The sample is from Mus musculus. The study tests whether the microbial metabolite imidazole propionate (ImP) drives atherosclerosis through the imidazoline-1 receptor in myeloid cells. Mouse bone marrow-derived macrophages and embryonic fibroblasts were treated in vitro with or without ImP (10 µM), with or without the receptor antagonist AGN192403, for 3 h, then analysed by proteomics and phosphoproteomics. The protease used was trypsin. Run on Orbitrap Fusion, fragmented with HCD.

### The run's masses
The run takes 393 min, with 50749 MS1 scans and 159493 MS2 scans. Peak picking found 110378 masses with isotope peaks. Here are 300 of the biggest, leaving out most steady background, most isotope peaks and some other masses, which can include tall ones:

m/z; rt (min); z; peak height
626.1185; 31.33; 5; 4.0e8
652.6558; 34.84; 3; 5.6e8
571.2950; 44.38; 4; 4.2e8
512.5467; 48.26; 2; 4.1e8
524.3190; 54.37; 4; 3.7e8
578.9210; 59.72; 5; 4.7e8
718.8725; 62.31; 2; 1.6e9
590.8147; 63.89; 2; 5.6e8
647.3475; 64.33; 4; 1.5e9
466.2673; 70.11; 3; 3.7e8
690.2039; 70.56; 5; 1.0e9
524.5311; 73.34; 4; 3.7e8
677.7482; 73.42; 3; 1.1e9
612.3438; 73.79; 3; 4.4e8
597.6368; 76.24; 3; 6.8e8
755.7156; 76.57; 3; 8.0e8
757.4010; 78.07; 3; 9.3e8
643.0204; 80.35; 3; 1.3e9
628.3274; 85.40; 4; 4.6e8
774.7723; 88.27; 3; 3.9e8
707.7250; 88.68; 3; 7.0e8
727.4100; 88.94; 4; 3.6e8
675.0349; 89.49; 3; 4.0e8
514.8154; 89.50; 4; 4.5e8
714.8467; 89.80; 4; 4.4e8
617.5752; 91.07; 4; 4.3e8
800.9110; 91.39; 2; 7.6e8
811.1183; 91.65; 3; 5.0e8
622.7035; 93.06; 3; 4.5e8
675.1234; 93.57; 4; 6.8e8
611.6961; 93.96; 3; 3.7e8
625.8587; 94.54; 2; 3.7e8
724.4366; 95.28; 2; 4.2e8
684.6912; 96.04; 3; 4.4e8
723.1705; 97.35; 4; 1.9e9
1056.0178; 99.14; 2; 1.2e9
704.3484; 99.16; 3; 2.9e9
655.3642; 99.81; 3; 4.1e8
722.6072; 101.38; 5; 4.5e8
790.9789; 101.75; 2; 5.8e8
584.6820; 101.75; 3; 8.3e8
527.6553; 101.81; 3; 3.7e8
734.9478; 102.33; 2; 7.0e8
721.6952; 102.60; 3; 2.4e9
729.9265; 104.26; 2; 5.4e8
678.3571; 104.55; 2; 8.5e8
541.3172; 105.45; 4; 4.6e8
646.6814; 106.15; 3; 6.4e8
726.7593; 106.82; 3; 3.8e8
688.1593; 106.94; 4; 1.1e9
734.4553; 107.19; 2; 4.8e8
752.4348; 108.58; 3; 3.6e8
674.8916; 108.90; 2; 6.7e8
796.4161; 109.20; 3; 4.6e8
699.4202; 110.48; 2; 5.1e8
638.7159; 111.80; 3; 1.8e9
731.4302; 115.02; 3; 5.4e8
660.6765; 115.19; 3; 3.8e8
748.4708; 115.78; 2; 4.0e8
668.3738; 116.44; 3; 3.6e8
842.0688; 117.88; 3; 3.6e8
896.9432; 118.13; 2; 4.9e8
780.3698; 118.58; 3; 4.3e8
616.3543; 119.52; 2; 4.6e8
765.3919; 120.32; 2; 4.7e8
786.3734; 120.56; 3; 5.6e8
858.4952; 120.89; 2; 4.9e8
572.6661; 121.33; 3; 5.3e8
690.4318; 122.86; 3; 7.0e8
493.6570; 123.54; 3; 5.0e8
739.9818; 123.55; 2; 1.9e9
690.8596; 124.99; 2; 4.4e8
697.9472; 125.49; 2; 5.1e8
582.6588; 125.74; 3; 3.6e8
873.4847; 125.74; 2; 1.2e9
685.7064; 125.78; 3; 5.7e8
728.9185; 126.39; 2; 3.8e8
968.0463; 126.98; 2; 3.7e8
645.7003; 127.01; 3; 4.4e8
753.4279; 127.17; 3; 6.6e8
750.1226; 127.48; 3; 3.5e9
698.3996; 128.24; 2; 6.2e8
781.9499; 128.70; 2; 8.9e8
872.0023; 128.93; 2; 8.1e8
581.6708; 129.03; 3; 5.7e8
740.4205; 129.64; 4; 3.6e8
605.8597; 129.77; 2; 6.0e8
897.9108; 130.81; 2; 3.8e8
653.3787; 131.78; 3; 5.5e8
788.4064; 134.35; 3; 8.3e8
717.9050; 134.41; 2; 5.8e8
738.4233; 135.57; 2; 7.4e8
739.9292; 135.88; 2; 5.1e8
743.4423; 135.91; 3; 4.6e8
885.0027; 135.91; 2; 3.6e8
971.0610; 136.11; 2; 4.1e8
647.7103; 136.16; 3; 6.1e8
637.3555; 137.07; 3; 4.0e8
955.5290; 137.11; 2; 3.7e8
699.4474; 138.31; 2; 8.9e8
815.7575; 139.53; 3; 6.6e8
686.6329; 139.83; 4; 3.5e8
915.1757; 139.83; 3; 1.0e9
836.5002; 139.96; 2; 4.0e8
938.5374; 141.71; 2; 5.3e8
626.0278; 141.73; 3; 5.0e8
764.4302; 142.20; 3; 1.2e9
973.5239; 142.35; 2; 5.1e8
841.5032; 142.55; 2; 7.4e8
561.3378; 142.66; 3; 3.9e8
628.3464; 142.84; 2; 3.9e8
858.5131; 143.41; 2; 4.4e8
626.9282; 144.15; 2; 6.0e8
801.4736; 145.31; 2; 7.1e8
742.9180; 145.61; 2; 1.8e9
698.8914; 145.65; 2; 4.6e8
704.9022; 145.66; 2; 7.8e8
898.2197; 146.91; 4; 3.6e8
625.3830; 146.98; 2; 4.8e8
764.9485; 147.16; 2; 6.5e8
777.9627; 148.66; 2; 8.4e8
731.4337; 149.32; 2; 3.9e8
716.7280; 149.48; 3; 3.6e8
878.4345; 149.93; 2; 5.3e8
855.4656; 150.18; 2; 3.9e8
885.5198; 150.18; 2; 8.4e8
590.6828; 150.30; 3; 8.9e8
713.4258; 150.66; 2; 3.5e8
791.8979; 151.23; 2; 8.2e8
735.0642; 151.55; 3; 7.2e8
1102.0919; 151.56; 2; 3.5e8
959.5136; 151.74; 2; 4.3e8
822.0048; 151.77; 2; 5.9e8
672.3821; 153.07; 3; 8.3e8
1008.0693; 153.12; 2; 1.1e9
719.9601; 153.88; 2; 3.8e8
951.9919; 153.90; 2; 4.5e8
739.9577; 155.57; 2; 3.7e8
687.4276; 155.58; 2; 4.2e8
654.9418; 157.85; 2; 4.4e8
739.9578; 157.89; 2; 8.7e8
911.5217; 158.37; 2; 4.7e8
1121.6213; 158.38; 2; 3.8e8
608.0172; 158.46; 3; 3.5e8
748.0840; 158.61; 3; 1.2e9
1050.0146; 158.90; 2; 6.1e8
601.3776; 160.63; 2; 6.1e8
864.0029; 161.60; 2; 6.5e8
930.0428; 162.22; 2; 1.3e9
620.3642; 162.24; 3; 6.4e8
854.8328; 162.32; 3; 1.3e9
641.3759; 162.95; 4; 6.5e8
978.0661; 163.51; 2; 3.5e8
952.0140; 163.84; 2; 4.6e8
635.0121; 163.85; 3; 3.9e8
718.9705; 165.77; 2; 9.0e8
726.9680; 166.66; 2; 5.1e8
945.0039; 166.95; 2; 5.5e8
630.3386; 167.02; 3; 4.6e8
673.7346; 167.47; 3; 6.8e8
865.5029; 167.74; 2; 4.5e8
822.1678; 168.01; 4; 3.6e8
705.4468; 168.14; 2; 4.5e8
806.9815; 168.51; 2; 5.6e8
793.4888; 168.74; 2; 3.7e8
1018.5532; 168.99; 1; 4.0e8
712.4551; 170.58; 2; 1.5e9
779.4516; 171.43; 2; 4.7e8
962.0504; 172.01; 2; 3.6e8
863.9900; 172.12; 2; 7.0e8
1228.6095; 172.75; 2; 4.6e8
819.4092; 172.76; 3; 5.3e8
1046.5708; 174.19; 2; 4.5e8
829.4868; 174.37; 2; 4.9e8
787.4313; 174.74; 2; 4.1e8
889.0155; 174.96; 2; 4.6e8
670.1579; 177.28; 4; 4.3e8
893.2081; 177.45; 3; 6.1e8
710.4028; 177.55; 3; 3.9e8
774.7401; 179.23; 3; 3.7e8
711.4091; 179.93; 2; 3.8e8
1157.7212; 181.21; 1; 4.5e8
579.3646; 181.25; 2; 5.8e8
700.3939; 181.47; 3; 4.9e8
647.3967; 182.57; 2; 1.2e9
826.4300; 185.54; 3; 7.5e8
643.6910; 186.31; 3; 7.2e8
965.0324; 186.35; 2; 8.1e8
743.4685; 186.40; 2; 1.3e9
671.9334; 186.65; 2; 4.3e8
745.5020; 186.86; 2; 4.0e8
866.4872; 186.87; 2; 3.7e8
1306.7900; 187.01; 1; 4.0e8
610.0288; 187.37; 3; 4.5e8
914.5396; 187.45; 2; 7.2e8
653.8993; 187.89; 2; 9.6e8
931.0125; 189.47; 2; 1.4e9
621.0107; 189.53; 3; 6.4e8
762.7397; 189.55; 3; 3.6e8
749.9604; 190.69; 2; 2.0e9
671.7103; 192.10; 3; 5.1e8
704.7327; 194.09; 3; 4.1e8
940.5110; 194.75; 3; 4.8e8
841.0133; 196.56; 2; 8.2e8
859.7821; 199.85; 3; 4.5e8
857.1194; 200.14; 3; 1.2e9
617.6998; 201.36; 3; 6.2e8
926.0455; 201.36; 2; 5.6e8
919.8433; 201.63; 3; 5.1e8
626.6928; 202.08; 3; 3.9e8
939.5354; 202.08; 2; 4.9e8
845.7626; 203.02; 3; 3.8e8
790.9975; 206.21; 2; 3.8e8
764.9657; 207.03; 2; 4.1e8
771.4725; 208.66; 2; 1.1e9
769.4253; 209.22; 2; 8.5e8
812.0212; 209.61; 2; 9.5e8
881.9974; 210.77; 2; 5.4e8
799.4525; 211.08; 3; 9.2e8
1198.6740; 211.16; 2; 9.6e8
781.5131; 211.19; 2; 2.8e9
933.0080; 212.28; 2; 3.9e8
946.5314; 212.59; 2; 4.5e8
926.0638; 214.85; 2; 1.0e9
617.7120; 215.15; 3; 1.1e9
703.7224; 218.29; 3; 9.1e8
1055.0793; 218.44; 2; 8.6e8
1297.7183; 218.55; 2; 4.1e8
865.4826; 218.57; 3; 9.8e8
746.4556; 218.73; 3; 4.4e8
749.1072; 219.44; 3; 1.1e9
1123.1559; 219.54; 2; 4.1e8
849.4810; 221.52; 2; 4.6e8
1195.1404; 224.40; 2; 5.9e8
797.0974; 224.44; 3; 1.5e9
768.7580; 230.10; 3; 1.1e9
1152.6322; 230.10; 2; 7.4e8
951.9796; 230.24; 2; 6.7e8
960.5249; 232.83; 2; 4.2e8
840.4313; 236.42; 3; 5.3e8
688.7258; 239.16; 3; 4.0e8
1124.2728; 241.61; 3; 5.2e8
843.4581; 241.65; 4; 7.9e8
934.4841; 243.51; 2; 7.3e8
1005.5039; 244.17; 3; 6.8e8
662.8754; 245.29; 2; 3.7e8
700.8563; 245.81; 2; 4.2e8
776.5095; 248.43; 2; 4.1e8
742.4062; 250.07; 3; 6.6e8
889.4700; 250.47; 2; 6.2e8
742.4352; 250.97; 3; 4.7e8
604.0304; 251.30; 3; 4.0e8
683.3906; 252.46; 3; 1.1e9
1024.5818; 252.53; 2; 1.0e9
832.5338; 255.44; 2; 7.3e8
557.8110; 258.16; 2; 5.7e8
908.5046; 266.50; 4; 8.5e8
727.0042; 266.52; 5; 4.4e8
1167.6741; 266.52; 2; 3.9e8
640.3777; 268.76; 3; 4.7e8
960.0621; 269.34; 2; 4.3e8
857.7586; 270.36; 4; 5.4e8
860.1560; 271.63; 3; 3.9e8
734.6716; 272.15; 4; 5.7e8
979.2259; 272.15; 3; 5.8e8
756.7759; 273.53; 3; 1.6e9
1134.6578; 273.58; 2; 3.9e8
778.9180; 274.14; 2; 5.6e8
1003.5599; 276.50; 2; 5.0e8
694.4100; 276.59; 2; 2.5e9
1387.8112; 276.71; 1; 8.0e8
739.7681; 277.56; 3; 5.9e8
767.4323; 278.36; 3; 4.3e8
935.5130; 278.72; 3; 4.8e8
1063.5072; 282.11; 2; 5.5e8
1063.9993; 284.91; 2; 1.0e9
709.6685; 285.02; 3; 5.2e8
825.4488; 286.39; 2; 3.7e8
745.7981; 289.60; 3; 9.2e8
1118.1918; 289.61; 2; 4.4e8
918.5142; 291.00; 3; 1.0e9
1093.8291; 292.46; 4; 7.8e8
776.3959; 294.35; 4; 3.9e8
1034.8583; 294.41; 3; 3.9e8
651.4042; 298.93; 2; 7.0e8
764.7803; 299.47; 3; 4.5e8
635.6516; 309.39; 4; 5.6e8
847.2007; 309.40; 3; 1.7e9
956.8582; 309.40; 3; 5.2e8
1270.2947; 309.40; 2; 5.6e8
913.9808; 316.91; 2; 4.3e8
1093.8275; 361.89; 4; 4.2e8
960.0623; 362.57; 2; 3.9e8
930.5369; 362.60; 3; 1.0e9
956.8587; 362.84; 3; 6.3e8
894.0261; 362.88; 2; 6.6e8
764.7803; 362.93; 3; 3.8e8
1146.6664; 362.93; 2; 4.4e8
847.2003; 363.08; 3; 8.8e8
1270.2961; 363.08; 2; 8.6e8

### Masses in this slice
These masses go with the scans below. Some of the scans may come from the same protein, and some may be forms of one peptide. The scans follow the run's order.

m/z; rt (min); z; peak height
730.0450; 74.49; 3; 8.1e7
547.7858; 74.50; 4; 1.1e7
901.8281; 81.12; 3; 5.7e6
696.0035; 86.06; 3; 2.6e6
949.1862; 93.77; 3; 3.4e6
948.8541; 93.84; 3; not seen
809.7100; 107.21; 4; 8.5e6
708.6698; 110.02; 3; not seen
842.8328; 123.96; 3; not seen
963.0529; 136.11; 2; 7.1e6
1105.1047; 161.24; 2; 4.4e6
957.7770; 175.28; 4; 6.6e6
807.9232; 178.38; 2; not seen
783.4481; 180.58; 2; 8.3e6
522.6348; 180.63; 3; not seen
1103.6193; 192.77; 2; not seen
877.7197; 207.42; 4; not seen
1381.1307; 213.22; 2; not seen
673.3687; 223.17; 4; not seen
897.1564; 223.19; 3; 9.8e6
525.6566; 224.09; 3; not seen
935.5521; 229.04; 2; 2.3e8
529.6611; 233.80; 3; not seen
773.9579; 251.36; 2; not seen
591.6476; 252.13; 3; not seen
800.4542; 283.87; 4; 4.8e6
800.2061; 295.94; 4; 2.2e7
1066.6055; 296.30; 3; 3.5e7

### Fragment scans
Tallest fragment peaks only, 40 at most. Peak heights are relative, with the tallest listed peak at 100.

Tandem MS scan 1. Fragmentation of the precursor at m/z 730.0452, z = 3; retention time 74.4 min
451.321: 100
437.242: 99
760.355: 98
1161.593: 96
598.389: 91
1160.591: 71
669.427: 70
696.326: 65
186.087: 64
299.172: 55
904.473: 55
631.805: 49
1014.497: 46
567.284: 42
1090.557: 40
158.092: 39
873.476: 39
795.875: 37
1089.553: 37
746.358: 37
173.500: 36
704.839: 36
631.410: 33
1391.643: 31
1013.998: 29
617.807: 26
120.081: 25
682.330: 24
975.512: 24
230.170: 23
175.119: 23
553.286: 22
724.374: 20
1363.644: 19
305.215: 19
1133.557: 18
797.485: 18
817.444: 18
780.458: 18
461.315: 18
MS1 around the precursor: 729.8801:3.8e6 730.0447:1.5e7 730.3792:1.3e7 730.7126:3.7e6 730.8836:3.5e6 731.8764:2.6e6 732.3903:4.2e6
Matched peaks:
* 451.32 = y1 +K[+304.2071]
* 598.39 = y2 +F
* 669.43 = y3 +A
* 797.49 = y4 +Q
* 461.32 = b1 +[+304.2071]-R
* 873.48 = b5
* 437.24 = b5^2+
* 1133.56 = b7 +ME
* 567.28 = b7^2+
* 631.81 = b8^2+ +E
* 1391.64 = b9 +E
* 696.33 = b9^2+
* 760.36 = b10^2+ +Q
* 795.88 = b11^2+ +A
* 780.46 = y4-17
* 1363.64 = a9
* 724.37 = precursor-17^3+
* 120.08 = imm(F)
* 305.22 = whole tag
Candidate: [+304.2071]-RPAEDMEEEQAFK[+304.2071] [0.99]
Protein: Heterogeneous nuclear ribonucleoprotein K (Hnrnpk, P61979)

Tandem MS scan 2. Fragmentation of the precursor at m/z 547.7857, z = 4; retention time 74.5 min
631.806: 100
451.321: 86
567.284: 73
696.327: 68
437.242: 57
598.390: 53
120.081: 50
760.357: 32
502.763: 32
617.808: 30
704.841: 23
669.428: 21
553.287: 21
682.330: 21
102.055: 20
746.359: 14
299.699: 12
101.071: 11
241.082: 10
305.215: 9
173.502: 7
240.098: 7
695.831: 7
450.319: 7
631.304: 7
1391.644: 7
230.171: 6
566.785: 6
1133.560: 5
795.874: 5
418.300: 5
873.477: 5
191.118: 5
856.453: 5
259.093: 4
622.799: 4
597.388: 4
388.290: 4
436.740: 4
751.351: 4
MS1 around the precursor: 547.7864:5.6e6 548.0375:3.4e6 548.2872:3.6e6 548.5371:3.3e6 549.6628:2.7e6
Same neutral mass as scan 1, at another charge and at about the same time. Shared peaks include that scan's b8^2+, b9, b9^2+, b10^2+, b11^2+, y1, y2 and y3.
Matched peaks:
* 451.32 = y1 +K[+304.2071]
* 598.39 = y2 +F
* 299.70 = y2^2+
* 669.43 = y3 +A
* 873.48 = b5
* 437.24 = b5^2+
* 502.76 = b6^2+ +M
* 1133.56 = b7 +E
* 567.28 = b7^2+
* 631.81 = b8^2+ +E
* 1391.64 = b9 +E
* 696.33 = b9^2+
* 760.36 = b10^2+ +Q
* 795.87 = b11^2+ +A
* 856.45 = b5-17
* 622.80 = b8-18^2+
* 751.35 = b10-18^2+
* 241.08 = internal EE-18
* 259.09 = internal EE
* 101.07 = imm(Q)
* 102.06 = imm(E)
* 120.08 = imm(F)
* 305.22 = whole tag
Candidate: [+304.2071]-RPAEDMEEEQAFK[+304.2071] [0.99]
Protein: Heterogeneous nuclear ribonucleoprotein K (Hnrnpk, P61979)

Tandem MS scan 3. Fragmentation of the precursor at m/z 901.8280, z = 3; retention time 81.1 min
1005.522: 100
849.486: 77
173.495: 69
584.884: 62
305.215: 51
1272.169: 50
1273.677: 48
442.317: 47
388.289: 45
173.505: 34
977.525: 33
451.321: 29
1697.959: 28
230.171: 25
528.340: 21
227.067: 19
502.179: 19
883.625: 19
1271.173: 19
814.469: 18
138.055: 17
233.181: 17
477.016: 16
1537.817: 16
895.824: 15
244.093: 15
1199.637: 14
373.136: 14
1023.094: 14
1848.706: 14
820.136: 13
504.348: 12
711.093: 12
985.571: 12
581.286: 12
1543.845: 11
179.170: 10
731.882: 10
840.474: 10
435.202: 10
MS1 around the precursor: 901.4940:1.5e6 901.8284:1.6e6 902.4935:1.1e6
Matched peaks: -
Candidate: no peptide assigned

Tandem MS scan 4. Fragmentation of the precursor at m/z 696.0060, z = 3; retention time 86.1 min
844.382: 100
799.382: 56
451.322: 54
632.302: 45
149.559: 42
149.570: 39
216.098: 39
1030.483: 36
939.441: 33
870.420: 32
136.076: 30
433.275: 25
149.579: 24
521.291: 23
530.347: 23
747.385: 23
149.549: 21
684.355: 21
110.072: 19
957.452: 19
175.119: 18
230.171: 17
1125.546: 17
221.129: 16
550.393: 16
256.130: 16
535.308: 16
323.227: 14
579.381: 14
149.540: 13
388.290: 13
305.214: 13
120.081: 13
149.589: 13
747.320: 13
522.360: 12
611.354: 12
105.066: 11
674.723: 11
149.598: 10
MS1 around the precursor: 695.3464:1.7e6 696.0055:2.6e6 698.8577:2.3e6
Matched peaks:
* 175.12 = y1 +R
* 632.30 = y6
* 844.38 = y8 +PD
* 1030.48 = y10 +SV
* 521.29 = b2 +[+304.2071]-TD
* 684.36 = b3 +Y
* 799.38 = b4 +N[+0.9840]
* 870.42 = b5 +A
* 957.45 = b6 +S
* 939.44 = b6-18
* 1125.55 = b8-18
* 136.08 = imm(Y)
* 305.21 = whole tag
Candidate: [+304.2071]-TDYN[+0.9840]ASVSVPDSSGPER [0.90]
Protein: Heterogeneous nuclear ribonucleoprotein K (Hnrnpk, P61979)

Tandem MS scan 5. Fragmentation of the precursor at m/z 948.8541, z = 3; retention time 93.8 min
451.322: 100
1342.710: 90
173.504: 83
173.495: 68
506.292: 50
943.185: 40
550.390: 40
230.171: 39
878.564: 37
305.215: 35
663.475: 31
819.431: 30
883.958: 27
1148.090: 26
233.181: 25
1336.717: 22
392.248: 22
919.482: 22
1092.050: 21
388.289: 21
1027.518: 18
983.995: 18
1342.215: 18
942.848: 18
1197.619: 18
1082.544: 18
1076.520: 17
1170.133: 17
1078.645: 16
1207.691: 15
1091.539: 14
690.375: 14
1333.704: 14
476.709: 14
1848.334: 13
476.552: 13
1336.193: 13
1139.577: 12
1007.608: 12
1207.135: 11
Matched peaks:
* 451.32 = y1 +K[+304.2071]
* 550.39 = y2 +V
* 663.48 = y3 +L
* 878.56 = y5 +SQ
* 1007.61 = y6 +E
* 1078.65 = y7 +A
* 1207.69 = y8 +E
* 1170.13 = y15^2+
* 392.25 = b1 +[+304.2071]-S
* 506.29 = b2 +N
* 690.38 = b4 +PS
* 1076.52 = b7 +EQE
* 883.96 = b10^2+ +EK[+304.2071]E
* 919.48 = b11^2+ +A
* 984.00 = b12^2+ +E
* 1027.52 = b13^2+ +S
* 1091.54 = b14^2+ +Q
* 1148.09 = b15^2+ +L
* 1197.62 = b16^2+ +V
* 1082.54 = b14-18^2+
* 1139.58 = b15-17^2+
* 942.85 = precursor-18^3+
* 943.19 = precursor-17^3+
* 305.22 = whole tag
* 1092.05 = b14^2+ isotope
Candidate: [+304.2071]-SNPSEQEEK[+304.2071]EAESQLVK[+304.2071] [0.99]
Protein: DnaJ homolog subfamily C member 3 (Dnajc3, Q91YW3)

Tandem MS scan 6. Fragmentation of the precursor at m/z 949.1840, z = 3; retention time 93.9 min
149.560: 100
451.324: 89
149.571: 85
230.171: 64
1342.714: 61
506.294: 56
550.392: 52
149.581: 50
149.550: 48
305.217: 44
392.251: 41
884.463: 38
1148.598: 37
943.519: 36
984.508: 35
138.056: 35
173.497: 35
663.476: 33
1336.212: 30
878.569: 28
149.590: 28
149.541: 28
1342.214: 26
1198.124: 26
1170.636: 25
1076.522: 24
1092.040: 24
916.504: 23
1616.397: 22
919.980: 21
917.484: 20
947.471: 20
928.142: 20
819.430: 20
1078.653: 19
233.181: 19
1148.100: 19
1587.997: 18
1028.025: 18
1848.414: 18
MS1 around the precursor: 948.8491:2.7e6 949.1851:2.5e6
Matched peaks: -
Candidate: unknown

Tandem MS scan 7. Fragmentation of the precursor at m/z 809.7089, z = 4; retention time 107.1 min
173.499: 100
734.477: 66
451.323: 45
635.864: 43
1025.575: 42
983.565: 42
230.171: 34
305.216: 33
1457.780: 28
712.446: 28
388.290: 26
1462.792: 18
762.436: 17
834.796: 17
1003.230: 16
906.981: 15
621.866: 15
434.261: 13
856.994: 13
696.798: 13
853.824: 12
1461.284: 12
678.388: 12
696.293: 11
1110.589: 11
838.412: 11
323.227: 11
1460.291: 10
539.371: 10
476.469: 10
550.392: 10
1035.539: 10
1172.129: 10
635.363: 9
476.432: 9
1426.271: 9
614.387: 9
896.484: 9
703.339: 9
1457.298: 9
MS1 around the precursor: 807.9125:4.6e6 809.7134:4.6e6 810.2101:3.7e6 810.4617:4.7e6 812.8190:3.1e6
Matched peaks:
* 451.32 = y1 +K[+304.2071]
* 550.39 = y2 +V
* 734.48 = y4 +PS
* 712.45 = y8^2+
* 856.99 = y11^2+ +SSD
* 983.57 = y14^2+ +PGV
* 434.26 = b1 +[+304.2071]-E
* 678.39 = b3 +ML
* 838.41 = b4 +C[+57.0215]
* 635.86 = b5^2+ +K[+304.2071]
* 762.44 = b8^2+ +PGV
* 906.98 = b11^2+ +SSD
* 1035.54 = b14^2+ +GAE
* 834.80 = b15^3+ +K[+304.2071]
* 305.22 = whole tag
Candidate: [+304.2071]-EMLC[+57.0215]K[+304.2071]PGVSSDGAEK[+304.2071]PSVK[+304.2071] [0.99]
Protein: Transcriptional regulator ATRX (Atrx, Q61687)

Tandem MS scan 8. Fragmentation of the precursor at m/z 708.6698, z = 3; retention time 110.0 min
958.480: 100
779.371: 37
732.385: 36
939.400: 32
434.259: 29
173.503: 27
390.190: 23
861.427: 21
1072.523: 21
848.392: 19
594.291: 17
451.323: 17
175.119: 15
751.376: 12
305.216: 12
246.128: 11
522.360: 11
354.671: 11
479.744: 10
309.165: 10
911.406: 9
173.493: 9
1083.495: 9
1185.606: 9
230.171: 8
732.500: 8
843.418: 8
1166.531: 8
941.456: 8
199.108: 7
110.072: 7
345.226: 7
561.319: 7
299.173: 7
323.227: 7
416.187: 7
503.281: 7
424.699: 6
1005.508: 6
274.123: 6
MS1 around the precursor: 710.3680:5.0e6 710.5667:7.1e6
Matched peaks:
* 175.12 = y1 +R
* 561.32 = y4 +LC[+57.0215]I
* 732.39 = y6 +GN
* 861.43 = y7 +E
* 958.48 = y8 +P
* 479.74 = y8^2+
* 1072.52 = y9 +N
* 1185.61 = y10 +L
* 434.26 = b1 +[+304.2071]-E
* 594.29 = b2 +C[+57.0215]
* 779.37 = b4 +NA
* 939.40 = b5 +C[+57.0215]
* 1166.53 = b7 +LN
* 843.42 = y7-18
* 941.46 = y8-17
* 751.38 = a4
* 911.41 = a5
* 246.13 = internal C[+57.0215]L-28
* 274.12 = internal C[+57.0215]L
* 305.22 = whole tag
Candidate: [+304.2071]-EC[+57.0215]NAC[+57.0215]LNPEGNLC[+57.0215]IR [0.99]
Protein: All-trans-retinol dehydrogenase [NAD(+)] ADH7 (Adh7, Q64437)

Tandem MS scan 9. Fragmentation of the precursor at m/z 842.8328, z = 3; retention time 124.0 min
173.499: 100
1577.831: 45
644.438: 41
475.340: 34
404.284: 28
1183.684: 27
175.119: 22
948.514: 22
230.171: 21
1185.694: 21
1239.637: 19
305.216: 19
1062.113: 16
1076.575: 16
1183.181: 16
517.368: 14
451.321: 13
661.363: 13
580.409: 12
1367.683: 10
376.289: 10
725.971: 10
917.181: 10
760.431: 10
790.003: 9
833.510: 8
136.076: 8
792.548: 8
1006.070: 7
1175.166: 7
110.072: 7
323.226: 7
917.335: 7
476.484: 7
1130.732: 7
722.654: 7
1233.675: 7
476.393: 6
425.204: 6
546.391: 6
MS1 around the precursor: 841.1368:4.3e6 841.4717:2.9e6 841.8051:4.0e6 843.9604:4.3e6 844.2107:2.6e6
Matched peaks:
* 175.12 = y1 +R
* 661.36 = y7
* 760.43 = y8 +V
* 948.51 = y10 +ST
* 1076.58 = y11 +Q
* 1239.64 = y12 +Y
* 1367.68 = y13 +Q
* 1577.83 = y15 +PL
* 1062.11 = y17^2+ +IK[+304.2071]
* 404.28 = b1 +[+304.2071]-V
* 517.37 = b2 +I
* 475.34 = b3^2+ +K[+304.2071]
* 580.41 = b5^2+ +PL
* 644.44 = b6^2+ +Q
* 725.97 = b7^2+ +Y
* 790.00 = b8^2+ +Q
* 833.51 = b9^2+ +S
* 376.29 = a1
* 136.08 = imm(Y)
* 305.22 = whole tag
Candidate: [+304.2071]-VIK[+304.2071]PLQYQSTVASGTVAR [0.99]
Protein: Nucleolar GTP-binding protein 2 (Gnl2, Q99LH1)

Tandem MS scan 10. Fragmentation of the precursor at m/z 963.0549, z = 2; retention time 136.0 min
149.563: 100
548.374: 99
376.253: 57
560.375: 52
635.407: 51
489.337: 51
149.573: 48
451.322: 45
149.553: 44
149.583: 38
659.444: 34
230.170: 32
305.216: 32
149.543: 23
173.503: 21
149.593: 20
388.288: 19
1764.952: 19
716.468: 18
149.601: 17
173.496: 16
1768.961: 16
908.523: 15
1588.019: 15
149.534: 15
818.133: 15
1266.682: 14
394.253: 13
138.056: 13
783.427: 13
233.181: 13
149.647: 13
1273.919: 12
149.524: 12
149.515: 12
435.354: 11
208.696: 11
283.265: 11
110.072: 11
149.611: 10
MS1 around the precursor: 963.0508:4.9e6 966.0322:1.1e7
Matched peaks:
* 451.32 = y1 +K[+304.2071]
* 548.37 = y2 +P
* 635.41 = y3 +S
* 908.52 = y5 +C[+57.0215]I
* 1266.68 = y9
* 376.25 = b1 +[+304.2071]-A
* 489.34 = b2 +L
* 560.38 = b3 +A
* 659.44 = b4 +V
* 716.47 = b5 +G
* 305.22 = whole tag
Candidate: [+304.2071]-ALAVGATEC[+57.0215]ISPK[+304.2071] [0.99]
Protein: All-trans-retinol dehydrogenase [NAD(+)] ADH7 (Adh7, Q64437)

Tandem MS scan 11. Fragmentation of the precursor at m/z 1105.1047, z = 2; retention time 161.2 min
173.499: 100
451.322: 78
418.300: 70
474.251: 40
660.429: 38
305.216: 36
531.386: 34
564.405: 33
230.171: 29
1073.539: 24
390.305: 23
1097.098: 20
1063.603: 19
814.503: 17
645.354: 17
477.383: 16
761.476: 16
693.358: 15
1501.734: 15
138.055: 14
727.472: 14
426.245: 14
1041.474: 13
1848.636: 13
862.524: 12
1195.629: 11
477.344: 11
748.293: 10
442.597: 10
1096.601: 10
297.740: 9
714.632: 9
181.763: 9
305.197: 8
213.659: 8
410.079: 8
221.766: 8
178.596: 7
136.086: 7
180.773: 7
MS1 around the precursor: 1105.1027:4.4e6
Matched peaks:
* 451.32 = y1 +K[+304.2071]
* 564.41 = y2 +I
* 727.47 = y3 +Y
* 814.50 = y4 +S
* 418.30 = b1 +[+304.2071]-L
* 531.39 = b2 +I
* 660.43 = b3 +E
* 761.48 = b4 +T
* 862.52 = b5 +T
* 1063.60 = b7 +SN
* 390.31 = a1
* 1096.60 = precursor-17^2+
* 305.22 = whole tag
* 1097.10 = precursor-17^2+ isotope
Candidate: [+304.2071]-LIETTSNMNSSYIK[+304.2071] [0.99]
Protein: Transcriptional regulator ATRX (Atrx, Q61687)

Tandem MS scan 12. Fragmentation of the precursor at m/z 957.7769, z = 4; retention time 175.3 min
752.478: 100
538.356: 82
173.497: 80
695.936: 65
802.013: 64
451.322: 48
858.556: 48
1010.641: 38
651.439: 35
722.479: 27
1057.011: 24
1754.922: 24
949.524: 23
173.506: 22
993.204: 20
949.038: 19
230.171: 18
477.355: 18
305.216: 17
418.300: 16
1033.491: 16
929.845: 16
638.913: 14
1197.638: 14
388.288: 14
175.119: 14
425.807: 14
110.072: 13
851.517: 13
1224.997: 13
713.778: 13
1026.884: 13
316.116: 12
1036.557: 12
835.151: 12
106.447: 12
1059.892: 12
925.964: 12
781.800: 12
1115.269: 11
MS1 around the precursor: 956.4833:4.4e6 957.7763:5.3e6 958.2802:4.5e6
Matched peaks:
* 451.32 = y1 +K[+304.2071]
* 538.36 = y2 +S
* 651.44 = y3 +L
* 722.48 = y4 +A
* 851.52 = y5 +E
* 1197.64 = y9
* 418.30 = b1 +[+304.2071]-I
* 425.81 = b2^2+ +K[+304.2071]
* 638.91 = b6^2+
* 695.94 = b7^2+ +N
* 752.48 = b8^2+ +L
* 802.01 = b9^2+ +V
* 858.56 = b10^2+ +L
* 949.52 = y6-17
* 316.12 = internal DEA
* 110.07 = imm(H)
* 305.22 = whole tag
Candidate: [+304.2071]-IK[+304.2071]PVTENLVLPSHTGFC[+57.0215]QSSGDEALSK[+304.2071] with an M+1 precursor [0.95]; else [+304.2071]-IK[+304.2071]PVTENLVLPSHTGFC[+57.0215]Q[+0.9840]SSGDEALSK[+304.2071] [0.05]
The extra dalton could be deamidation or an isotope peak.
Protein: Transcriptional regulator ATRX (Atrx, Q61687)

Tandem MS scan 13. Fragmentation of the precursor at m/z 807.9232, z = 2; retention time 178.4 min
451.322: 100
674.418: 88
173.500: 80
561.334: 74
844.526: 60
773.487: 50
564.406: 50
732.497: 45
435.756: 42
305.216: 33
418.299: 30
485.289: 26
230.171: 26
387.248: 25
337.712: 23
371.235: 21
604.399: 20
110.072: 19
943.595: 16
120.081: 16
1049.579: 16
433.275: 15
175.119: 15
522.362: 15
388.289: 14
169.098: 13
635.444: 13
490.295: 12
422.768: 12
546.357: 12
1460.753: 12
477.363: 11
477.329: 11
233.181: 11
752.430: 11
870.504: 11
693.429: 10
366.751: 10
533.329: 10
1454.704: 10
Matched peaks: -
Candidate: unknown

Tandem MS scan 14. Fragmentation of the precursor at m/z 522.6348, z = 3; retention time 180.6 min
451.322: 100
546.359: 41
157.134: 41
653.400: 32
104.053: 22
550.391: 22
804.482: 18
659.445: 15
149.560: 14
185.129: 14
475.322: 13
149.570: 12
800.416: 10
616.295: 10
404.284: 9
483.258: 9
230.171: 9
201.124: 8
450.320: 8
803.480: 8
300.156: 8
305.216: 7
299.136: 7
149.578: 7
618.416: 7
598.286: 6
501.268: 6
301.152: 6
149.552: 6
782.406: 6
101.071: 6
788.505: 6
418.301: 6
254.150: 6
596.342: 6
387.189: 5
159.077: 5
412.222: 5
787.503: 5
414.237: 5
Matched peaks:
* 451.32 = y1 +K[+304.2071]
* 653.40 = y3 +MA
* 185.13 = b2 +AI
* 414.24 = b5 +TGA
* 501.27 = b6 +S
* 800.42 = b9 +LAD
* 483.26 = b6-18
* 596.34 = b7-18
* 782.41 = b9-18
* 157.13 = a2
* 159.08 = internal TG
* 201.12 = internal SL
* 300.16 = internal LAD
* 387.19 = internal SLAD
* 104.05 = imm(M)
* 305.22 = whole tag
Candidate: AITGASLADIMAK[+304.2071] [0.99]
Protein: Large ribosomal subunit protein eL24 (Rpl24, Q8BP67)

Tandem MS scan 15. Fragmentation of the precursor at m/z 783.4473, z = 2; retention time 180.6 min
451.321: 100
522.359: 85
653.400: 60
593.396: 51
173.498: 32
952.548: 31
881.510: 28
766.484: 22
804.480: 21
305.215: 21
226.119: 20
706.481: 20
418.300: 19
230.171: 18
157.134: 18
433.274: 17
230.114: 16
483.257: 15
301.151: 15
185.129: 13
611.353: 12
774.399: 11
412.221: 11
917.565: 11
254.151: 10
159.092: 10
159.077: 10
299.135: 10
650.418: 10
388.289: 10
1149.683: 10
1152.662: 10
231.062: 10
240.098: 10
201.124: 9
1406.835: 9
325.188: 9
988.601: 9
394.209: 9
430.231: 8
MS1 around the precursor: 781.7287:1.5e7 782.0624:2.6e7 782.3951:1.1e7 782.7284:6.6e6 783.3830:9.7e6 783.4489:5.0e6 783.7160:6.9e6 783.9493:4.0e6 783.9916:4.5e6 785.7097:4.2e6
The same neutral mass as scan 14, at another charge and at about the same time. Shared peaks include scan 14's b2, y1 and y3.
Matched peaks:
* 451.32 = y1 +K[+304.2071]
* 522.36 = y2 +A
* 653.40 = y3 +M
* 766.48 = y4 +I
* 881.51 = y5 +D
* 952.55 = y6 +A
* 1152.66 = y8 +SL
* 185.13 = b2 +AI
* 325.19 = b4-18
* 483.26 = b6-18
* 157.13 = a2
* 159.08 = internal TG
* 201.12 = internal SL
* 230.11 = internal TGA
* 305.22 = whole tag
Candidate: AITGASLADIMAK[+304.2071] [0.99]
Protein: Large ribosomal subunit protein eL24 (Rpl24, Q8BP67)

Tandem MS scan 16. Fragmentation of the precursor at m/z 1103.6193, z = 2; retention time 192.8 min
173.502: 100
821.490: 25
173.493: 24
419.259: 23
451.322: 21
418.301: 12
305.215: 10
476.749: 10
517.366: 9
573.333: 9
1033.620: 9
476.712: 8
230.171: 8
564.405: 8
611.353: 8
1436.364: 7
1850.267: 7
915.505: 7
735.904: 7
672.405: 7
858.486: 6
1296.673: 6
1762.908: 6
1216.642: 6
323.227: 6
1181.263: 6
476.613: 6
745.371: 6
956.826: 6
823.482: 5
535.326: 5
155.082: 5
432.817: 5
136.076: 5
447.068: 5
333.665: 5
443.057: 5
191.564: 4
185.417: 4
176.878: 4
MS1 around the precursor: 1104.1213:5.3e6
Matched peaks:
* 451.32 = y1 +K[+304.2071]
* 611.35 = y2 +C[+57.0215]
* 821.49 = y4 +PL
* 419.26 = b1 +[+304.2071]-N
* 573.33 = b3 +PG
* 672.41 = b4 +V
* 858.49 = b5 +W
* 305.22 = whole tag
Candidate: [+304.2071]-NPGVWLNTAQPLC[+57.0215]K[+304.2071] [0.99]
Protein: Methyl-CpG-binding domain protein 3 (Mbd3, Q9Z2D8)

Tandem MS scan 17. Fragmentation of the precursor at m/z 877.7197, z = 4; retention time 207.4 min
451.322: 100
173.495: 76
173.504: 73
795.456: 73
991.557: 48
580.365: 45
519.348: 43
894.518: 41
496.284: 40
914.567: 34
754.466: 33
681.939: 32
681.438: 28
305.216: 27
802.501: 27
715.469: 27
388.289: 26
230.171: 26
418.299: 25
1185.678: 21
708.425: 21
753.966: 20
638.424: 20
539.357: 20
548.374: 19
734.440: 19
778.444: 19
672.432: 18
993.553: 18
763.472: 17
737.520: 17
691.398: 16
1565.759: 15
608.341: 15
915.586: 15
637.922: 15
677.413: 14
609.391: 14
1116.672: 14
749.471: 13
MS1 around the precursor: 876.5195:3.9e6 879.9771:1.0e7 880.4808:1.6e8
Matched peaks:
* 451.32 = y1 +K[+304.2071]
* 580.37 = y2 +E
* 708.43 = y3 +Q
* 795.46 = y4 +S
* 894.52 = y5 +V
* 418.30 = b1 +[+304.2071]-L
* 519.35 = b2 +T
* 715.47 = b4 +PV
* 802.50 = b5 +S
* 915.59 = b6 +L
* 1116.67 = b8 +SN
* 691.40 = y3-17
* 1565.76 = y11-17
* 1185.68 = b9-98
* 914.57 = b12-98^2+
* 305.22 = whole tag
Candidate: [+304.2071]-LTPVSLSNS[+79.9663]PIK[+304.2071]GVDC[+57.0215]QEVSQEK[+304.2071] [0.90]; else [+304.2071]-LTPVSLS[+79.9663]NSPIK[+304.2071]GVDC[+57.0215]QEVSQEK[+304.2071] [0.05]
The site of the modification is ambiguous.
Protein: Transcriptional regulator ATRX (Atrx, Q61687)

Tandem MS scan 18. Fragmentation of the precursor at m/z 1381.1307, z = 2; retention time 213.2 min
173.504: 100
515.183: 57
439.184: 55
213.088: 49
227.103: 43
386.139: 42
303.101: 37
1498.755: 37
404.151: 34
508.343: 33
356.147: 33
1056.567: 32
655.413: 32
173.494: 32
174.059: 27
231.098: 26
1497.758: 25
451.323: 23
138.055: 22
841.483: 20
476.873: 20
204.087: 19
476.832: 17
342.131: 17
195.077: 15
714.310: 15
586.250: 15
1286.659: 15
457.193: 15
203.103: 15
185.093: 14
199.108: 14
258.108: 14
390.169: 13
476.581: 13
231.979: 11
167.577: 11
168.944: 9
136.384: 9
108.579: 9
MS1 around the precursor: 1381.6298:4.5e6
Matched peaks:
* 451.32 = y1 +K[+304.2071]
* 508.34 = y2 +G
* 655.41 = y3 +F
* 841.48 = y5 +GE
* 1056.57 = y7 +TN
* 1286.66 = y9 +TE
* 1497.76 = y11 +PN
* 174.06 = b1 +[+42.0106]-M
* 303.10 = b2 +E
* 404.15 = b3 +T
* 386.14 = b3-18
* 515.18 = b4-18
* 356.15 = internal PEE
* 457.19 = internal PEET
* 1498.76 = y11 isotope
Candidate: [+42.0106]-METEQPEETFPNTETNGEFGK[+304.2071] [0.99]
Protein: Heterogeneous nuclear ribonucleoprotein K (Hnrnpk, P61979)

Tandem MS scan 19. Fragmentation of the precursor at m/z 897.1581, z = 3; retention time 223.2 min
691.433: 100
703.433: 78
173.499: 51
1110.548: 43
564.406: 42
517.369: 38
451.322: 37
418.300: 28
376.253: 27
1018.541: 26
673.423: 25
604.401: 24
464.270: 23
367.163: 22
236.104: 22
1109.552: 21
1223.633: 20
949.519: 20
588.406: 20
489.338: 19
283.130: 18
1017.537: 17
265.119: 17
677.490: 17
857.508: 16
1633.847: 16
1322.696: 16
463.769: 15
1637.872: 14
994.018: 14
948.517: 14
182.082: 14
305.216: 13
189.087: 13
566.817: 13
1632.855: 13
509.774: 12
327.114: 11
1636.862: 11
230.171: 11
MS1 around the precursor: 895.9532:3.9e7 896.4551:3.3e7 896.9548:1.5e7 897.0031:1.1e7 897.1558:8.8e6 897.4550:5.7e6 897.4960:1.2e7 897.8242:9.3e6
Matched peaks:
* 451.32 = y1 +K[+304.2071]
* 564.41 = y2 +L
* 677.49 = y3 +I
* 994.02 = y15^2+
* 376.25 = b1 +[+304.2071]-A
* 489.34 = b2 +L
* 588.41 = b3 +V
* 703.43 = b4 +D
* 857.51 = b6 +PG
* 367.16 = internal DPGP
* 305.22 = whole tag
Candidate: [+304.2071]-ALVDPGPDFVVC[+57.0215]DEGHILK[+304.2071] [0.90]
Protein: Transcriptional regulator ATRX (Atrx, Q61687)

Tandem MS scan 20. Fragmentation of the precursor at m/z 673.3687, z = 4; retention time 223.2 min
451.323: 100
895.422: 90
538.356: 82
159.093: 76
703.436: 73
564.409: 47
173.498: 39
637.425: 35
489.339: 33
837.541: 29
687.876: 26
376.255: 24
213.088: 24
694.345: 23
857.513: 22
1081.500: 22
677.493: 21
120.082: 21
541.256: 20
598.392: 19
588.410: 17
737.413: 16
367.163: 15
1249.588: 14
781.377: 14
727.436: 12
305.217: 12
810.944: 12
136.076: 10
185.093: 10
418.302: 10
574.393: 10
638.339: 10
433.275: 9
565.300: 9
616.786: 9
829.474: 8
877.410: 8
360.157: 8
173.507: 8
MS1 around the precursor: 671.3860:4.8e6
Matched peaks:
* 451.32 = y1 +K[+304.2071]
* 564.41 = y2 +L
* 677.49 = y3 +I
* 638.34 = y8^2+
* 687.88 = y9^2+ +V
* 737.41 = y10^2+ +V
* 810.94 = y11^2+ +F
* 376.26 = b1 +[+304.2071]-A
* 489.34 = b2 +L
* 588.41 = b3 +V
* 703.44 = b4 +D
* 857.51 = b6 +PG
* 185.09 = internal DP-28
* 213.09 = internal DP
* 360.16 = internal PDF
* 367.16 = internal DPGP
* 120.08 = imm(F)
* 305.22 = whole tag
Candidate: [+304.2071]-ALVDPGPDFVVC[+57.0215]DEGHILK[+304.2071] with an M+1 precursor [0.99]
Protein: Transcriptional regulator ATRX (Atrx, Q61687)

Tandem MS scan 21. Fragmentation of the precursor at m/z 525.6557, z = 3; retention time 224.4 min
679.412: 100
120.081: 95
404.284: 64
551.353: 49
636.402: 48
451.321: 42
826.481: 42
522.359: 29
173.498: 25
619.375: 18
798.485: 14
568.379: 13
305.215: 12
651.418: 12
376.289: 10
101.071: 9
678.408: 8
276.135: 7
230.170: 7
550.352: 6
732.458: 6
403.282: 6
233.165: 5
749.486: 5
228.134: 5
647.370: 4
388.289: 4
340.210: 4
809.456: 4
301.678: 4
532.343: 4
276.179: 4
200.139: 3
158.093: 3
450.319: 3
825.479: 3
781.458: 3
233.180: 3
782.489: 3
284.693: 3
Matched peaks:
* 451.32 = y1 +K[+304.2071]
* 522.36 = y2 +A
* 636.40 = y3 +N
* 749.49 = y4 +L
* 404.28 = b1 +[+304.2071]-V
* 551.35 = b2 +F
* 679.41 = b3 +Q
* 826.48 = b4 +F
* 619.38 = y3-17
* 732.46 = y4-17
* 809.46 = b4-17
* 376.29 = a1
* 651.42 = a3
* 798.49 = a4
* 200.14 = internal LN-28
* 228.13 = internal LN
* 276.14 = internal FQ
* 101.07 = imm(Q)
* 120.08 = imm(F)
* 305.22 = whole tag
Candidate: [+304.2071]-VFQFLNAK[+304.2071] [0.99]
Protein: Large ribosomal subunit protein eL24 (Rpl24, Q8BP67)

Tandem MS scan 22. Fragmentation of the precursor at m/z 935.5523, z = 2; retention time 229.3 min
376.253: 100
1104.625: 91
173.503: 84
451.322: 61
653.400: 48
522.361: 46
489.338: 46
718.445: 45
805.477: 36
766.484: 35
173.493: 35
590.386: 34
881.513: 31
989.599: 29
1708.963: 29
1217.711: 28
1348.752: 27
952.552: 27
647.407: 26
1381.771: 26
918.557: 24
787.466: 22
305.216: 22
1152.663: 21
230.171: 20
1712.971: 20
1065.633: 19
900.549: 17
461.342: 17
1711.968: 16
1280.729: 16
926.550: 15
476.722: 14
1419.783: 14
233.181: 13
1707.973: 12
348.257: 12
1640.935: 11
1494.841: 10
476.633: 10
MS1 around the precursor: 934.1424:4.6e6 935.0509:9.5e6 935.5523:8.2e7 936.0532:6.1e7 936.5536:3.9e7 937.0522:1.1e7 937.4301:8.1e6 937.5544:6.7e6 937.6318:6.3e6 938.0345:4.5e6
Against scan 14, this peptide measures about 304.21 Da heavier. The peaks in common include scan 14's y1 and y3. Shifted by that mass: that scan's b2 to 489.34, b5 to 718.45, b6 to 805.48, b9 to 1104.63.
Matched peaks:
* 451.32 = y1 +K[+304.2071]
* 522.36 = y2 +A
* 653.40 = y3 +M
* 766.48 = y4 +I
* 881.51 = y5 +D
* 952.55 = y6 +A
* 1065.63 = y7 +L
* 1152.66 = y8 +S
* 1280.73 = y10 +GA
* 1381.77 = y11 +T
* 376.25 = b1 +[+304.2071]-A
* 489.34 = b2 +I
* 590.39 = b3 +T
* 647.41 = b4 +G
* 718.45 = b5 +A
* 805.48 = b6 +S
* 918.56 = b7 +L
* 989.60 = b8 +A
* 1104.63 = b9 +D
* 1217.71 = b10 +I
* 1348.75 = b11 +M
* 1419.78 = b12 +A
* 787.47 = b6-18
* 900.55 = b7-18
* 348.26 = a1
* 461.34 = a2
* 926.55 = precursor-18^2+
* 305.22 = whole tag
Candidate: [+304.2071]-AITGASLADIMAK[+304.2071] [0.99]
Protein: Large ribosomal subunit protein eL24 (Rpl24, Q8BP67)

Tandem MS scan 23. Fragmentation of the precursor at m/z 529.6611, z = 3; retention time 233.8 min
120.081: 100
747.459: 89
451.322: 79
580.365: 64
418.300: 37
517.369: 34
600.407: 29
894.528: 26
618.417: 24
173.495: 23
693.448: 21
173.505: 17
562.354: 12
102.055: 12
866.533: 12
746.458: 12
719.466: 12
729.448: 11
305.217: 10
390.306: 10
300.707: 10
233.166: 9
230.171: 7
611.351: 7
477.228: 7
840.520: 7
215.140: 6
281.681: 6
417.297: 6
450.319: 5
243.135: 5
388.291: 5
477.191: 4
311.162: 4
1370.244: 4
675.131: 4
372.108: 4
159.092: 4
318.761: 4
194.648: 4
Matched peaks:
* 451.32 = y1 +K[+304.2071]
* 580.37 = y2 +E
* 693.45 = y3 +L
* 840.52 = y4 +F
* 418.30 = b1 +[+304.2071]-L
* 517.37 = b2 +V
* 618.42 = b3 +T
* 747.46 = b4 +E
* 894.53 = b5 +F
* 562.35 = y2-18
* 281.68 = y2-18^2+
* 600.41 = b3-18
* 729.45 = b4-18
* 390.31 = a1
* 719.47 = a4
* 866.53 = a5
* 215.14 = internal LE-28
* 243.14 = internal LE
* 102.06 = imm(E)
* 120.08 = imm(F)
* 305.22 = whole tag
Candidate: [+304.2071]-LVTEFLEK[+304.2071] [0.99]
Protein: All-trans-retinol dehydrogenase [NAD(+)] ADH7 (Adh7, Q64437)

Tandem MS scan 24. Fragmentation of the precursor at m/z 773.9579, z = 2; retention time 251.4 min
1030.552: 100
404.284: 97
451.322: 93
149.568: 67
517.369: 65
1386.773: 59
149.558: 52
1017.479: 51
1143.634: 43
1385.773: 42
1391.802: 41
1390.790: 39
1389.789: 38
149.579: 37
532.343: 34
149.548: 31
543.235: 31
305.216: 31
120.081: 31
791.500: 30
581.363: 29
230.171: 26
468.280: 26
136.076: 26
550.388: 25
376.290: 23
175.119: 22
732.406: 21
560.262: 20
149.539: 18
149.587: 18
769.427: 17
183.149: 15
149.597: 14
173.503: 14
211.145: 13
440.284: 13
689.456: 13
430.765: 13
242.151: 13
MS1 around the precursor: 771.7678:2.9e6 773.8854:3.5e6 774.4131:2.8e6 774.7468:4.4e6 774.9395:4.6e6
Matched peaks:
* 175.12 = y1 +R
* 560.26 = y4 +PQC[+57.0215]
* 1030.55 = y8
* 1143.63 = y9 +I
* 404.28 = b1 +[+304.2071]-V
* 517.37 = b2 +I
* 543.24 = y4-17
* 376.29 = a1
* 120.08 = imm(F)
* 305.22 = whole tag
Candidate: [+304.2071]-VIPLFLPQC[+57.0215]R [0.90]
Protein: All-trans-retinol dehydrogenase [NAD(+)] ADH7 (Adh7, Q64437)

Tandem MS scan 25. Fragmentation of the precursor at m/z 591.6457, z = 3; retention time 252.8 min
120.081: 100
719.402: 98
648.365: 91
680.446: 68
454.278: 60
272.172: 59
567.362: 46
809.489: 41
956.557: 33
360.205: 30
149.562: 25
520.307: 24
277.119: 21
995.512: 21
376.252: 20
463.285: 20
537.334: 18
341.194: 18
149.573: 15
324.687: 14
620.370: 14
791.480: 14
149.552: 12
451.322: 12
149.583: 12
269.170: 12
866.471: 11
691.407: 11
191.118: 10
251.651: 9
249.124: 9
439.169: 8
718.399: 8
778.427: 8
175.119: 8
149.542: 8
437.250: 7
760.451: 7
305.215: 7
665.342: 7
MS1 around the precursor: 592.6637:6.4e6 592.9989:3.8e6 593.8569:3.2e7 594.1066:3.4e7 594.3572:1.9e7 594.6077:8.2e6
Matched peaks: -
Candidate: unknown

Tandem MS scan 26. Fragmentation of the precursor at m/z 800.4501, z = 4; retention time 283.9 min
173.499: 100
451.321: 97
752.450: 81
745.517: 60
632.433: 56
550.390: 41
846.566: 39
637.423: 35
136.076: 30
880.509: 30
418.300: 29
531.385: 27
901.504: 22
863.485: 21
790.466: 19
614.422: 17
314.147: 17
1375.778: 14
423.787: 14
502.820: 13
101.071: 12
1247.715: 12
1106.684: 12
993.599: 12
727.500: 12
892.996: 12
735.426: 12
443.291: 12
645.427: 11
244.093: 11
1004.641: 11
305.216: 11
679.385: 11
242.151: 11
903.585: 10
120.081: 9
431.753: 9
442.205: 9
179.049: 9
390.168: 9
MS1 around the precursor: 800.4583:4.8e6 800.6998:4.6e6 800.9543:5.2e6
Matched peaks:
* 451.32 = y1 +K[+304.2071]
* 550.39 = y2 +V
* 637.42 = y3 +S
* 752.45 = y4 +N[+0.9840]
* 880.51 = y5 +Q
* 993.60 = y6 +L
* 1106.68 = y7 +L
* 418.30 = b1 +[+304.2071]-I
* 531.39 = b2 +I
* 632.43 = b3 +T
* 745.52 = b4 +I
* 846.57 = b5 +T
* 903.59 = b6 +G
* 1004.64 = b7 +T
* 1247.72 = b9 +QD
* 1375.78 = b10 +Q
* 735.43 = y4-17
* 863.49 = y5-17
* 431.75 = y5-18^2+
* 614.42 = b3-18
* 727.50 = b4-18
* 242.15 = internal QI
* 244.09 = internal QD
* 314.15 = internal QNA
* 442.21 = internal QNAQ
* 101.07 = imm(Q)
* 136.08 = imm(Y)
* 305.22 = whole tag
Candidate: [+304.2071]-IITITGTQDQIQNAQYLLQN[+0.9840]SVK[+304.2071] [0.99]
Protein: Heterogeneous nuclear ribonucleoprotein K (Hnrnpk, P61979)

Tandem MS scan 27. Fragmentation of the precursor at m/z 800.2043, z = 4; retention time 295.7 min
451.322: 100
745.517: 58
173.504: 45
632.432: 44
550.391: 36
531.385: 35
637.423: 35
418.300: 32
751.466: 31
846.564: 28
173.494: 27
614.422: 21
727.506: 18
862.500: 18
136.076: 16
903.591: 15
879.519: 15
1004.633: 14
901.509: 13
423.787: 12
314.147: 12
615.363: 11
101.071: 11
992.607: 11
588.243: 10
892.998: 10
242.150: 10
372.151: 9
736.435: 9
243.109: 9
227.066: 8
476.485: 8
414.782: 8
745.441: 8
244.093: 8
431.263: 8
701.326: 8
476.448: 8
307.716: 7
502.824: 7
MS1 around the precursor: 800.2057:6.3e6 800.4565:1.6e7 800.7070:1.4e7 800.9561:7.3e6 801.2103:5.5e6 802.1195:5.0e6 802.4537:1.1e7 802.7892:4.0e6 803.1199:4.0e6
Compared with scan 26, this peptide measures about 0.98 Da lighter. The peaks in common include that scan's b3, b4, b5, b6, b7, y1, y2 and y3. Moved by the same mass: that scan's y4 to 751.47, y5 to 879.52, y6 to 992.61.
Matched peaks:
* 451.32 = y1 +K[+304.2071]
* 550.39 = y2 +V
* 637.42 = y3 +S
* 751.47 = y4 +N
* 879.52 = y5 +Q
* 992.61 = y6 +L
* 418.30 = b1 +[+304.2071]-I
* 531.39 = b2 +I
* 632.43 = b3 +T
* 745.52 = b4 +I
* 846.56 = b5 +T
* 903.59 = b6 +G
* 1004.63 = b7 +T
* 862.50 = y5-17
* 431.26 = y5-18^2+
* 614.42 = b3-18
* 727.51 = b4-18
* 242.15 = internal QI
* 243.11 = internal QN
* 244.09 = internal QD
* 314.15 = internal QNA
* 372.15 = internal QDQ
* 101.07 = imm(Q)
* 136.08 = imm(Y)
Candidate: [+304.2071]-IITITGTQDQIQNAQYLLQNSVK[+304.2071] [0.99]
Protein: Heterogeneous nuclear ribonucleoprotein K (Hnrnpk, P61979)

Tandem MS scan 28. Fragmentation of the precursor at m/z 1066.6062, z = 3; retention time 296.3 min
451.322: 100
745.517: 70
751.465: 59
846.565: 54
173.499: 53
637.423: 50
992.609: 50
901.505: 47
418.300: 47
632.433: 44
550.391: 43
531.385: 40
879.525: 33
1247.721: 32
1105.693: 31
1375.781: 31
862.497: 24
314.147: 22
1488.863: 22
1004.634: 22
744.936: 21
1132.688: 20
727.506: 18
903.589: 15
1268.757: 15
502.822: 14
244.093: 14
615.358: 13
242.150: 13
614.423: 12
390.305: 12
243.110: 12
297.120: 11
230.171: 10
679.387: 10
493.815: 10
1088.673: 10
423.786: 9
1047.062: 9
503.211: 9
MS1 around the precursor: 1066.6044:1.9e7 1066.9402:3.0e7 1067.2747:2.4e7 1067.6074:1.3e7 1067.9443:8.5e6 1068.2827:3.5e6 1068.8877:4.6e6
The same neutral mass as scan 27, in a different charge state. Recurring here: that scan's b6, b7, y1, y2, y3, y4, y5 and y6.
Matched peaks:
* 451.32 = y1 +K[+304.2071]
* 550.39 = y2 +V
* 637.42 = y3 +S
* 751.47 = y4 +N
* 879.53 = y5 +Q
* 992.61 = y6 +L
* 1105.69 = y7 +L
* 1268.76 = y8 +Y
* 418.30 = b1 +[+304.2071]-I
* 531.39 = b2 +I
* 632.43 = b3 +T
* 745.52 = b4 +I
* 846.57 = b5 +T
* 903.59 = b6 +G
* 1004.63 = b7 +T
* 1132.69 = b8 +Q
* 1247.72 = b9 +D
* 1375.78 = b10 +Q
* 1488.86 = b11 +I
* 862.50 = y5-17
* 1088.67 = y7-17
* 614.42 = b3-18
* 727.51 = b4-18
* 390.31 = a1
* 242.15 = internal QI
* 243.11 = internal QN
* 244.09 = internal QD
* 314.15 = internal QNA
Candidate: [+304.2071]-IITITGTQDQIQNAQYLLQNSVK[+304.2071] [0.99]
Protein: Heterogeneous nuclear ribonucleoprotein K (Hnrnpk, P61979)

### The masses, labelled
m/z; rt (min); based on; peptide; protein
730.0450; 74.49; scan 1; [+304.2071]-RPAEDMEEEQAFK[+304.2071]; Hnrnpk
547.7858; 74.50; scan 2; [+304.2071]-RPAEDMEEEQAFK[+304.2071]; Hnrnpk
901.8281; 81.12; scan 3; no label; -
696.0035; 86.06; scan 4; [+304.2071]-TDYN[+0.9840]ASVSVPDSSGPER; Hnrnpk
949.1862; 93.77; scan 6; no label; -
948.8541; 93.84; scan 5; [+304.2071]-SNPSEQEEK[+304.2071]EAESQLVK[+304.2071]; Dnajc3
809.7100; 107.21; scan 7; [+304.2071]-EMLC[+57.0215]K[+304.2071]PGVSSDGAEK[+304.2071]PSVK[+304.2071]; Atrx
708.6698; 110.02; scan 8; [+304.2071]-EC[+57.0215]NAC[+57.0215]LNPEGNLC[+57.0215]IR; Adh7
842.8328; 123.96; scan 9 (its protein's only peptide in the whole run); [+304.2071]-VIK[+304.2071]PLQYQSTVASGTVAR; Gnl2 (rests on one peptide)
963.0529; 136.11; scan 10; [+304.2071]-ALAVGATEC[+57.0215]ISPK[+304.2071]; Adh7
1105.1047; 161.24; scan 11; [+304.2071]-LIETTSNMNSSYIK[+304.2071]; Atrx
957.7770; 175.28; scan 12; [+304.2071]-IK[+304.2071]PVTENLVLPSHTGFC[+57.0215]QSSGDEALSK[+304.2071] with an M+1 precursor; Atrx
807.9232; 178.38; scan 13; no label; -
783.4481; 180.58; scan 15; AITGASLADIMAK[+304.2071]; Rpl24
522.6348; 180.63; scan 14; AITGASLADIMAK[+304.2071]; Rpl24
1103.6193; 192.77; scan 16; [+304.2071]-NPGVWLNTAQPLC[+57.0215]K[+304.2071]; Mbd3
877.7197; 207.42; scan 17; [+304.2071]-LTPVSLSNS[+79.9663]PIK[+304.2071]GVDC[+57.0215]QEVSQEK[+304.2071] (site uncertain); Atrx
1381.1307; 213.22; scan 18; [+42.0106]-METEQPEETFPNTETNGEFGK[+304.2071]; Hnrnpk
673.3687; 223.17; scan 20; [+304.2071]-ALVDPGPDFVVC[+57.0215]DEGHILK[+304.2071] with an M+1 precursor; Atrx
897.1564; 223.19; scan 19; [+304.2071]-ALVDPGPDFVVC[+57.0215]DEGHILK[+304.2071]; Atrx
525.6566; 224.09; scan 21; [+304.2071]-VFQFLNAK[+304.2071]; Rpl24
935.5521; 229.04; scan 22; [+304.2071]-AITGASLADIMAK[+304.2071]; Rpl24
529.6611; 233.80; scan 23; [+304.2071]-LVTEFLEK[+304.2071]; Adh7
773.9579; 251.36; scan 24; [+304.2071]-VIPLFLPQC[+57.0215]R; Adh7
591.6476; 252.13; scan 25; no label; -
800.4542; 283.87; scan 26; [+304.2071]-IITITGTQDQIQNAQYLLQN[+0.9840]SVK[+304.2071]; Hnrnpk
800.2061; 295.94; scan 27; [+304.2071]-IITITGTQDQIQNAQYLLQNSVK[+304.2071]; Hnrnpk
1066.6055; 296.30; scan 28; [+304.2071]-IITITGTQDQIQNAQYLLQNSVK[+304.2071]; Hnrnpk

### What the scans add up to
- Scans 1, 2, 4, 18, 26, 27 and 28: 4 peptides of Heterogeneous nuclear ribonucleoprotein K (Hnrnpk, P61979). These scans cover residues 1-34, 70-86 and 434-456 of its 463 residues.
- Scans 7, 11, 12, 17, 19 and 20: 5 peptides of Transcriptional regulator ATRX (Atrx, Q61687). These scans cover residues 360-373, 582-604, 888-906, 1205-1231 and 1692-1710 of its 2476 residues.
- Scans 8, 10, 23 and 24: 4 peptides of All-trans-retinol dehydrogenase [NAD(+)] ADH7 (Adh7, Q64437). These scans cover residues 90-114, 232-244 and 331-338 of its 374 residues.
- Scans 14, 15, 21 and 22: 2 peptides of Large ribosomal subunit protein eL24 (Rpl24, Q8BP67). These scans cover residues 28-35 and 81-93 of its 157 residues.